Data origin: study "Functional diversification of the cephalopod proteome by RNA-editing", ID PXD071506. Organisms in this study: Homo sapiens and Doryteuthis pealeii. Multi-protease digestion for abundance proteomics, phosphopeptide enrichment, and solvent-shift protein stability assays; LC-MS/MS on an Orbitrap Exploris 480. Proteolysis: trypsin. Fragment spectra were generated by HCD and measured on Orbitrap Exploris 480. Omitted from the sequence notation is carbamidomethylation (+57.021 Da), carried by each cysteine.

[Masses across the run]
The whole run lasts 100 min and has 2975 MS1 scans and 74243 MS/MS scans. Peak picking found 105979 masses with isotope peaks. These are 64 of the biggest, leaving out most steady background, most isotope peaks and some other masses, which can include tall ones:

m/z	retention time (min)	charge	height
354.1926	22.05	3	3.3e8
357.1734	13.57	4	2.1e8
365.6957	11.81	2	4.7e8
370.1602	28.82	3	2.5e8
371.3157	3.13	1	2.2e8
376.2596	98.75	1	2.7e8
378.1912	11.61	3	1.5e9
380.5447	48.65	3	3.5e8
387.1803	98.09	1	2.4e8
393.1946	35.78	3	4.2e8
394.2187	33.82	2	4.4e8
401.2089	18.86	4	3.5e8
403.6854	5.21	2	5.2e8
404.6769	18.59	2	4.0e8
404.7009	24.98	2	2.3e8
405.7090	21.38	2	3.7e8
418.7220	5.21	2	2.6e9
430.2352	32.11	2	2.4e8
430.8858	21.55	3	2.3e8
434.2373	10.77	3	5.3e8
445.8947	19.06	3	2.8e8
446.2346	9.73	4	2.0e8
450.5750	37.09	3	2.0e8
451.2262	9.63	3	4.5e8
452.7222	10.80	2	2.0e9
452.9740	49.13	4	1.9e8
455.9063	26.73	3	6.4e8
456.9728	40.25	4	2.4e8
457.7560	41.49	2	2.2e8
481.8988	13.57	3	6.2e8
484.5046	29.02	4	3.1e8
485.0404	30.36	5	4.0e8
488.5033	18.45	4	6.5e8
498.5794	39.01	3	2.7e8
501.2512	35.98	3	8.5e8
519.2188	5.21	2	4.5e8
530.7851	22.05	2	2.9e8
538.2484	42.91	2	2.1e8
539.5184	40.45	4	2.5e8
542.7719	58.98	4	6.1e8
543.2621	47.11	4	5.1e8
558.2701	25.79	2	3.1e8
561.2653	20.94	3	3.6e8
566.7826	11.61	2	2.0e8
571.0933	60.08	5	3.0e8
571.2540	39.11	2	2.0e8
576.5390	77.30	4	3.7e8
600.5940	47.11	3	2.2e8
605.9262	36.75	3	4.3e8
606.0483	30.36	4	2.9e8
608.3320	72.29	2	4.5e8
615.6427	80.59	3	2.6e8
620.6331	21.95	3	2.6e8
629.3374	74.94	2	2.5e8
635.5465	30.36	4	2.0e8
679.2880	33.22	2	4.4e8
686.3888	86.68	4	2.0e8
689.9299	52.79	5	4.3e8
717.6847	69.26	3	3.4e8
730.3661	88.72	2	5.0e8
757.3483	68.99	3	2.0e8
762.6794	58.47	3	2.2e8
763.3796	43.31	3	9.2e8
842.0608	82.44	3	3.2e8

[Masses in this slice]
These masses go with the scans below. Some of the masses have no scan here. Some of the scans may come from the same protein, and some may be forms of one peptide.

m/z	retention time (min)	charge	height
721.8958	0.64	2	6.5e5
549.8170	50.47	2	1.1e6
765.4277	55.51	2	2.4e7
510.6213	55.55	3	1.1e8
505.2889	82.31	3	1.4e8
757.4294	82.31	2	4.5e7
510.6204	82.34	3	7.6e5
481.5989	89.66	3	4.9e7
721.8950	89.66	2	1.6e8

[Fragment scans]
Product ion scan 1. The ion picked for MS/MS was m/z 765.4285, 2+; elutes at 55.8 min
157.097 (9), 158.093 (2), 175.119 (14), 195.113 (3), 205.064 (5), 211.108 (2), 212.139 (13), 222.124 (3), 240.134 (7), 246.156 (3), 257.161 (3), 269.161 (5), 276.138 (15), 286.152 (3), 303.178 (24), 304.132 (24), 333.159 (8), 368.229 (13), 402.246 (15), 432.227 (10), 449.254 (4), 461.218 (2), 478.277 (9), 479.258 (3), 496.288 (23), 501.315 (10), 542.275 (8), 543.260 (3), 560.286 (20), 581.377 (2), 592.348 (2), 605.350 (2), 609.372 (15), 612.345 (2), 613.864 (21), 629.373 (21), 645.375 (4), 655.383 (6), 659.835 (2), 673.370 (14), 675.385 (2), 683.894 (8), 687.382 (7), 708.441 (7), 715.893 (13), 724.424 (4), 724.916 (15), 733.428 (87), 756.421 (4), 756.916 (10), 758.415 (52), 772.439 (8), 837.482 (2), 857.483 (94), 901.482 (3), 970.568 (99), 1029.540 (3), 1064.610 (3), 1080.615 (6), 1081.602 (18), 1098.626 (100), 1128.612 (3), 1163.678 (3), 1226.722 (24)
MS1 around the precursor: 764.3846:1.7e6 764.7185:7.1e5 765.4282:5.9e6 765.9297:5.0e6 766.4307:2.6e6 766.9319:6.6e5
Proposed peptide: VGM[Oxidation]KQIVEQVVGAR
ID confidence: 0.99
Interpreted peaks: {"157.097": "b(2)", "158.093": "y(1)-NH3", "175.119": "y(1)", "205.064": "internal-GM[Oxidation]", "240.134": "b(3)-CH4SO", "246.156": "y(2)", "257.161": "internal-KQ", "276.138": "a(3)", "286.152": "y(3)-NH3", "303.178": "y(3)", "304.132": "b(3)", "333.159": "internal-GM[Oxidation]K", "368.229": "b(4)-CH4SO", "402.246": "y(4)", "432.227": "b(4)", "461.218": "internal-GM[Oxidation]KQ", "496.288": "b(5)-CH4SO", "501.315": "y(5)", "542.275": "b(5)-H2O", "543.260": "b(5)-NH3", "560.286": "b(5)", "605.350": "y(11)-NH3 2+", "609.372": "b(6)-CH4SO", "612.345": "y(6)-NH3", "613.864": "y(11) 2+", "629.373": "y(6)", "645.375": "a(6)", "655.383": "y(12)-CH4SO 2+", "673.370": "b(6)", "683.894": "y(13)-CH4SO 2+", "687.382": "y(12) 2+", "708.441": "b(7)-CH4SO", "715.893": "y(13) 2+", "733.428": "precursor-CH4SO 2+", "756.421": "precursor-H2O 2+", "756.916": "precursor-NH3 2+", "758.415": "y(7)", "772.439": "b(7)", "837.482": "b(8)-CH4SO", "857.483": "y(8)", "901.482": "b(8)", "970.568": "y(9)", "1029.540": "b(9)", "1064.610": "b(10)-CH4SO", "1080.615": "y(10)-H2O", "1081.602": "y(10)-NH3", "1098.626": "y(10)", "1128.612": "b(10)", "1163.678": "b(11)-CH4SO", "1226.722": "y(11)"}

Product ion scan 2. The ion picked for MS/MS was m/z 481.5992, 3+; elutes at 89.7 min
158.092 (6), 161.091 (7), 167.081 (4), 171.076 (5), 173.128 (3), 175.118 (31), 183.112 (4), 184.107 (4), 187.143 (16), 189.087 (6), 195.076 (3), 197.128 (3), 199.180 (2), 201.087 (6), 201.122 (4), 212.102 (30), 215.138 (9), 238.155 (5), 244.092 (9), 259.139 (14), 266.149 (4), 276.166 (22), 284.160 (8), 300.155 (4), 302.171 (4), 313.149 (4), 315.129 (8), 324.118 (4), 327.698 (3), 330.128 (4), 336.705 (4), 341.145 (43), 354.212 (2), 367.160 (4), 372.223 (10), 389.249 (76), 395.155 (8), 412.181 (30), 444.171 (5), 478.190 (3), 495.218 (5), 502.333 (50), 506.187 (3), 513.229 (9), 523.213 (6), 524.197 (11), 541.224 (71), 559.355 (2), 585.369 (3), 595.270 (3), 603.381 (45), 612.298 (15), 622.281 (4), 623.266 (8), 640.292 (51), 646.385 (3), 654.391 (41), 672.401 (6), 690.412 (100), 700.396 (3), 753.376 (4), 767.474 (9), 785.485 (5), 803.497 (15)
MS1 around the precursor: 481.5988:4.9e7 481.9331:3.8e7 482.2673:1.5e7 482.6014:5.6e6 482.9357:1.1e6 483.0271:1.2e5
Proposed peptide: PNEAEVLSTILTR
ID confidence: 0.99
Interpreted peaks: {"158.092": "y(1)-NH3", "161.091": "internal-ST-CO", "171.076": "internal-ST-H2O", "173.128": "internal-LS-CO", "175.118": "y(1)", "183.112": "internal-LS-H2O", "184.107": "a(2)", "187.143": "internal-TI-CO", "189.087": "internal-ST", "195.076": "b(2)-NH3", "197.128": "internal-TI-H2O", "201.087": "internal-EA", "201.122": "internal-LS", "212.102": "b(2)", "215.138": "internal-TI", "244.092": "internal-NE", "259.139": "y(2)-NH3", "276.166": "y(2)", "284.160": "internal-LST-H2O", "300.155": "internal-AEV", "302.171": "internal-LST", "313.149": "a(3)", "315.129": "internal-NEA", "324.118": "b(3)-NH3", "330.128": "internal-EAE", "336.705": "y(6)-H2O 2+", "341.145": "b(3)", "372.223": "y(3)-NH3", "389.249": "y(3)", "395.155": "b(4)-NH3", "412.181": "b(4)", "444.171": "internal-NEAE", "502.333": "y(4)", "513.229": "a(5)", "523.213": "b(5)-H2O", "524.197": "b(5)-NH3", "541.224": "b(5)", "585.369": "y(5)-H2O", "603.381": "y(5)", "612.298": "a(6)", "622.281": "b(6)-H2O", "623.266": "b(6)-NH3", "640.292": "b(6)", "672.401": "y(6)-H2O", "690.412": "y(6)", "753.376": "b(7)", "785.485": "y(7)-H2O", "803.497": "y(7)"}

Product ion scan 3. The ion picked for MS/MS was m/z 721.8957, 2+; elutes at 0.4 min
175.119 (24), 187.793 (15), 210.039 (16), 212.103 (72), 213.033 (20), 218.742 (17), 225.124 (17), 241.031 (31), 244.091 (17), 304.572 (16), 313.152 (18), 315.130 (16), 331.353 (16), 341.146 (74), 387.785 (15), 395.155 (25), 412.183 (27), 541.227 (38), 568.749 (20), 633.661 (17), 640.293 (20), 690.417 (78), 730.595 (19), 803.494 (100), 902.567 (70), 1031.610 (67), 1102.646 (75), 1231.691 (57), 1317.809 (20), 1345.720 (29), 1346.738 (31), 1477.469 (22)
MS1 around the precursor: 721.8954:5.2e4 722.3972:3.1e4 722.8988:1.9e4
Same neutral mass as scan 2, at another charge, but 89 min earlier. The peaks in common include scan 2's b(2), b(3), b(4), b(5), b(6), y(1), y(6) and y(7).
Proposed peptide: PNEAEVLSTILTR
ID confidence: 0.99
Interpreted peaks: {"175.119": "y(1)", "212.103": "b(2)", "244.091": "internal-NE", "313.152": "a(3)", "315.130": "internal-NEA", "341.146": "b(3)", "395.155": "b(4)-NH3", "412.183": "b(4)", "541.227": "b(5)", "640.293": "b(6)", "690.417": "y(6)", "803.494": "y(7)", "902.567": "y(8)", "1031.610": "y(9)", "1102.646": "y(10)", "1231.691": "y(11)"}

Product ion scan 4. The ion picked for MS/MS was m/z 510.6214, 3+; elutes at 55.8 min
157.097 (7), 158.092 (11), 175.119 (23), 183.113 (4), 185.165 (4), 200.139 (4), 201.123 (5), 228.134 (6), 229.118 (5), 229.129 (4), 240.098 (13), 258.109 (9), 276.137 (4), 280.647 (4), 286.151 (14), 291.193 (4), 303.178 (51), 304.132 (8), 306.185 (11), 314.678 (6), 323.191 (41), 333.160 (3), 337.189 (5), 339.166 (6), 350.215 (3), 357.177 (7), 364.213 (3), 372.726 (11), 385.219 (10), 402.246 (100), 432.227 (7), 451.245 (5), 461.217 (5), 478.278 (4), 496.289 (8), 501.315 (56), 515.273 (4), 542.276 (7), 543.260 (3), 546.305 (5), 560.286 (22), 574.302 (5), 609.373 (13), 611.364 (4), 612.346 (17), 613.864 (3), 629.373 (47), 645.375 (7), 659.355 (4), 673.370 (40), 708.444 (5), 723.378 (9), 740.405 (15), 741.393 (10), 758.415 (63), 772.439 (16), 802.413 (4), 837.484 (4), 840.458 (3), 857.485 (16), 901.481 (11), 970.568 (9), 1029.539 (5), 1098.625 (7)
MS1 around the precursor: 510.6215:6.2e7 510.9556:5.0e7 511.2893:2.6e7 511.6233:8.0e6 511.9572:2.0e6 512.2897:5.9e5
The same neutral mass as scan 1, at another charge and at about the same time. Recurring here: scan 1's y(4), y(5), y(6), y(7), y(8), y(9), y(10) and y(11) 2+.
Proposed peptide: VGM[Oxidation]KQIVEQVVGAR
ID confidence: 0.99
Interpreted peaks: {"157.097": "b(2)", "158.092": "y(1)-NH3", "175.119": "y(1)", "200.139": "internal-QV-CO", "201.123": "internal-VE-CO", "228.134": "internal-QV", "229.118": "internal-VE", "229.129": "y(2)-NH3", "240.098": "internal-EQ-H2O", "258.109": "internal-EQ", "276.137": "a(3)", "280.647": "b(5) 2+", "286.151": "y(3)-NH3", "303.178": "y(3)", "304.132": "b(3)", "333.160": "internal-GM[Oxidation]K", "337.189": "b(6) 2+", "339.166": "internal-VEQ-H2O", "357.177": "internal-VEQ", "385.219": "y(4)-NH3", "402.246": "y(4)", "432.227": "b(4)", "451.245": "b(8) 2+", "461.217": "internal-GM[Oxidation]KQ", "496.289": "b(5)-CH4SO", "501.315": "y(5)", "515.273": "b(9) 2+", "542.276": "b(5)-H2O", "543.260": "b(5)-NH3", "560.286": "b(5)", "609.373": "b(6)-CH4SO", "612.346": "y(6)-NH3", "613.864": "y(11) 2+", "629.373": "y(6)", "645.375": "a(6)", "673.370": "b(6)", "708.444": "b(7)-CH4SO", "740.405": "y(7)-H2O", "741.393": "y(7)-NH3", "758.415": "y(7)", "772.439": "b(7)", "837.484": "b(8)-CH4SO", "840.458": "y(8)-NH3", "857.485": "y(8)", "901.481": "b(8)", "970.568": "y(9)", "1029.539": "b(9)", "1098.625": "y(10)"}

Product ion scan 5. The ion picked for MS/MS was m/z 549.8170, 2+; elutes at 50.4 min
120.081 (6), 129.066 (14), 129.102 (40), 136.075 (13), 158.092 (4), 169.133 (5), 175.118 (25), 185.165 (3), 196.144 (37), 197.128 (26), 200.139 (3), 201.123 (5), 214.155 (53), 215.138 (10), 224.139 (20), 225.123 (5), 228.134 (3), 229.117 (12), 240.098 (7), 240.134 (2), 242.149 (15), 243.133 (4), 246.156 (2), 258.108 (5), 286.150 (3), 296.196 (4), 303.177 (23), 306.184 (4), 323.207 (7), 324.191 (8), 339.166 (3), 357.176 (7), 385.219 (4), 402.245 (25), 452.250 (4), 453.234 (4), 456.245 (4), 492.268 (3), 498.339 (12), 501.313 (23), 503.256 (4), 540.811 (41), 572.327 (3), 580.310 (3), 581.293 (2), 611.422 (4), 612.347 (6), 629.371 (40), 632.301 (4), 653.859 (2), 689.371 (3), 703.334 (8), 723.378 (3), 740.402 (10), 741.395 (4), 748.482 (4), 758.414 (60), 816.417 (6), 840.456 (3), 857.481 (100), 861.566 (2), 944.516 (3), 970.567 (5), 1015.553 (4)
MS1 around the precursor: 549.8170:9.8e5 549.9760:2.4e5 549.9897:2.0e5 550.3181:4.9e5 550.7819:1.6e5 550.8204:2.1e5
Against scan 4, the neutral mass is about 431.22 Da lighter. The peaks in common include scan 4's y(1), y(3), y(4), y(5), y(6), y(7), y(8) and y(9). Moved by the same mass: scan 4's b(6) to 242.149 (b(2) here).
Proposed peptide: QIVEQVVGAR
ID confidence: 0.99
Interpreted peaks: {"129.066": "internal-GA", "158.092": "y(1)-NH3", "175.118": "y(1)", "200.139": "internal-QV-CO", "201.123": "internal-VE-CO", "214.155": "a(2)", "224.139": "b(2)-H2O", "225.123": "b(2)-NH3", "228.134": "internal-QV", "229.117": "internal-VE", "240.098": "internal-EQ-H2O", "242.149": "b(2)", "246.156": "y(2)", "258.108": "internal-EQ", "286.150": "y(3)-NH3", "303.177": "y(3)", "323.207": "b(3)-H2O", "324.191": "b(3)-NH3", "339.166": "internal-VEQ-H2O", "357.176": "internal-VEQ", "385.219": "y(4)-NH3", "402.245": "y(4)", "452.250": "b(4)-H2O", "453.234": "b(4)-NH3", "456.245": "internal-VEQV", "501.313": "y(5)", "540.811": "precursor-H2O 2+", "580.310": "b(5)-H2O", "581.293": "b(5)-NH3", "612.347": "y(6)-NH3", "629.371": "y(6)", "740.402": "y(7)-H2O", "758.414": "y(7)", "840.456": "y(8)-NH3", "857.481": "y(8)", "970.567": "y(9)"}

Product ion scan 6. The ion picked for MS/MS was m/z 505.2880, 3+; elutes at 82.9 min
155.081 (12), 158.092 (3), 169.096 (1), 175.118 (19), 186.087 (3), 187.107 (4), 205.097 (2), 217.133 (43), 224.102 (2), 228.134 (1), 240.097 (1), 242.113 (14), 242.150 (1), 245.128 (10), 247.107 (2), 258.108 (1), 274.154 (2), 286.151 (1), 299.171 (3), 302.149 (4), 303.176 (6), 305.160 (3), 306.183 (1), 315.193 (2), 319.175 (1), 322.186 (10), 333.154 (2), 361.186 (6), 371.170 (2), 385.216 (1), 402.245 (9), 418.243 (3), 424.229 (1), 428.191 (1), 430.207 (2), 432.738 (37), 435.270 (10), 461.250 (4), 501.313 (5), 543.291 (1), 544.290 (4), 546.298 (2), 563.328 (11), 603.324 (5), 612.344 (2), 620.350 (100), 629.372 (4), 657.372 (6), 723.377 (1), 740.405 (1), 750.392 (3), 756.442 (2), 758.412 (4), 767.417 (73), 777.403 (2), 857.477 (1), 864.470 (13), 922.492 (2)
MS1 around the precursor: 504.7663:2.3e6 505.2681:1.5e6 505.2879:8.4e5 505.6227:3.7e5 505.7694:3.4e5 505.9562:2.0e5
Relative to scan 4, this peptide measures about 16.00 Da lighter. Recurring here: scan 4's y(1), y(3), y(4), y(5), y(6), y(7) and y(8). Shifted by that mass: that scan's b(5) to 544.290, b(6) to 657.372, b(7) to 756.442.
Proposed peptide: VGMKQIVEQVVGAR
ID confidence: 0.99
Interpreted peaks: {"158.092": "y(1)-NH3", "175.118": "y(1)", "286.151": "y(3)-NH3", "303.176": "y(3)", "315.193": "y(6) 2+", "385.216": "y(4)-NH3", "402.245": "y(4)", "501.313": "y(5)", "544.290": "b(5)", "612.344": "y(6)-NH3", "629.372": "y(6)", "657.372": "b(6)", "740.405": "y(7)-H2O", "756.442": "b(7)", "758.412": "y(7)", "857.477": "y(8)"}

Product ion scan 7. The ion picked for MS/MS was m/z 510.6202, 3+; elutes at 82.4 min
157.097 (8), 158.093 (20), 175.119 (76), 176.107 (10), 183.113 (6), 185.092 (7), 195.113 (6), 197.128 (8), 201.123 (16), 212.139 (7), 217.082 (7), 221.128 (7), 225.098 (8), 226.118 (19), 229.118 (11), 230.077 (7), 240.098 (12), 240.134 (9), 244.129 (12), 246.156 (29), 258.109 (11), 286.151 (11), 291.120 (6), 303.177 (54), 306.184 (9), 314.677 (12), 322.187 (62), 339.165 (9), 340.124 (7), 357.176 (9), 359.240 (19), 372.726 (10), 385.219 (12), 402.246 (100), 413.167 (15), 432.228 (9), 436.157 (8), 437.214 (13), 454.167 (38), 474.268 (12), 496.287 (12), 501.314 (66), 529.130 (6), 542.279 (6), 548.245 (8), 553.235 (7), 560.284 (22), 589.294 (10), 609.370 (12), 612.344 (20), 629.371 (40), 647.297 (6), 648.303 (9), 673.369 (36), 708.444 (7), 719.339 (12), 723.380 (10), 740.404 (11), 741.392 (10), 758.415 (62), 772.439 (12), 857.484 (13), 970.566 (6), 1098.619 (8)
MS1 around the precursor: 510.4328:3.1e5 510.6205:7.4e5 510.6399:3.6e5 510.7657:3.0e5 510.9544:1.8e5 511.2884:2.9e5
Same precursor as scan 4, but 27 min later. Recurring here: that scan's y(3), y(4), y(5), y(6), y(7), y(8), y(9) and y(10).
Proposed peptide: VGM[Oxidation]KQIVEQVVGAR
ID confidence: 0.99
Interpreted peaks: {"157.097": "b(2)", "158.093": "y(1)-NH3", "175.119": "y(1)", "201.123": "internal-VE-CO", "229.118": "internal-VE", "240.098": "internal-EQ-H2O", "240.134": "b(3)-CH4SO", "246.156": "y(2)", "258.109": "internal-EQ", "286.151": "y(3)-NH3", "303.177": "y(3)", "339.165": "internal-VEQ-H2O", "357.176": "internal-VEQ", "385.219": "y(4)-NH3", "402.246": "y(4)", "432.228": "b(4)", "496.287": "b(5)-CH4SO", "501.314": "y(5)", "542.279": "b(5)-H2O", "560.284": "b(5)", "609.370": "b(6)-CH4SO", "612.344": "y(6)-NH3", "629.371": "y(6)", "673.369": "b(6)", "708.444": "b(7)-CH4SO", "740.404": "y(7)-H2O", "741.392": "y(7)-NH3", "758.415": "y(7)", "772.439": "b(7)", "857.484": "y(8)", "970.566": "y(9)", "1098.619": "y(10)"}

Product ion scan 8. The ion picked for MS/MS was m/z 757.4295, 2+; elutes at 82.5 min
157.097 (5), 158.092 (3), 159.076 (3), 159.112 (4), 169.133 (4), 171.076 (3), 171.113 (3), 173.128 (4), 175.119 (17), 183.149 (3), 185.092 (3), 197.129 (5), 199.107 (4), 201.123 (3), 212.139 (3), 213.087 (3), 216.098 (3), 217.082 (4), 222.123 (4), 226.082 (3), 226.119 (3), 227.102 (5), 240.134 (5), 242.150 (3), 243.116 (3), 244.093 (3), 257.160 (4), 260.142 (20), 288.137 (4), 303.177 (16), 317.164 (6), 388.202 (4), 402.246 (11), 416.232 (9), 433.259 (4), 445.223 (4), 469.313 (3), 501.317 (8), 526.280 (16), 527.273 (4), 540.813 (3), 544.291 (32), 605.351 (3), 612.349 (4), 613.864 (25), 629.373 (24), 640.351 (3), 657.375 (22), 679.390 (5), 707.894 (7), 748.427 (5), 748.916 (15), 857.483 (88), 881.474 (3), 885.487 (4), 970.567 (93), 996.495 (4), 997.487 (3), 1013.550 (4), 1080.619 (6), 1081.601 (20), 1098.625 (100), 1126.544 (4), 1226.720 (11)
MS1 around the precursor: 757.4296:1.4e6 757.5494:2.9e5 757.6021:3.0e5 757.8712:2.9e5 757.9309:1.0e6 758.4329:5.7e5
Same neutral mass as scan 6, in a different charge state and at about the same time. Recurring here: scan 6's b(5), b(6), y(1), y(3), y(4), y(5), y(6) and y(8).
Proposed peptide: VGMKQIVEQVVGAR
ID confidence: 0.99
Interpreted peaks: {"157.097": "b(2)", "158.092": "y(1)-NH3", "175.119": "y(1)", "242.150": "internal-QI", "257.160": "internal-KQ", "260.142": "a(3)", "288.137": "b(3)", "303.177": "y(3)", "317.164": "internal-GMK", "388.202": "internal-MKQ", "402.246": "y(4)", "416.232": "b(4)", "445.223": "internal-GMKQ", "469.313": "internal-KQIV", "501.317": "y(5)", "526.280": "b(5)-H2O", "540.813": "y(10)-H2O 2+", "544.291": "b(5)", "605.351": "y(11)-NH3 2+", "612.349": "y(6)-NH3", "613.864": "y(11) 2+", "629.373": "y(6)", "640.351": "b(6)-NH3", "657.375": "b(6)", "679.390": "y(12) 2+", "707.894": "y(13) 2+", "748.427": "precursor-H2O 2+", "748.916": "precursor-NH3 2+", "857.483": "y(8)", "885.487": "b(8)", "970.567": "y(9)", "1013.550": "b(9)", "1080.619": "y(10)-H2O", "1081.601": "y(10)-NH3", "1098.625": "y(10)", "1226.720": "y(11)"}

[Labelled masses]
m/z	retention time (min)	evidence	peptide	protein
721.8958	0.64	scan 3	PNEAEVLSTILTR	70 kDa neurofilament protein (Q01241)
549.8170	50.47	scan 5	QIVEQVVGAR	70 kDa neurofilament protein (Q01241)
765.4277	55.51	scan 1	VGM[Oxidation]KQIVEQVVGAR	70 kDa neurofilament protein (Q01241)
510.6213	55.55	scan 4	VGM[Oxidation]KQIVEQVVGAR	70 kDa neurofilament protein (Q01241)
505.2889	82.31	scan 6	VGMKQIVEQVVGAR	70 kDa neurofilament protein (Q01241)
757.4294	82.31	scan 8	VGMKQIVEQVVGAR	70 kDa neurofilament protein (Q01241)
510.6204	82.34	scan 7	VGM[Oxidation]KQIVEQVVGAR	70 kDa neurofilament protein (Q01241)
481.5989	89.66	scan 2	PNEAEVLSTILTR	70 kDa neurofilament protein (Q01241)
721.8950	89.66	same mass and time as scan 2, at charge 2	PNEAEVLSTILTR	70 kDa neurofilament protein (Q01241)

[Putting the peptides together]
- Scans 1, 2, 3, 4, 5, 6, 7 and 8: 3 peptides of 70 kDa neurofilament protein (Q01241, Doryteuthis pealeii). These scans cover residues 449-475 of its 615 residues.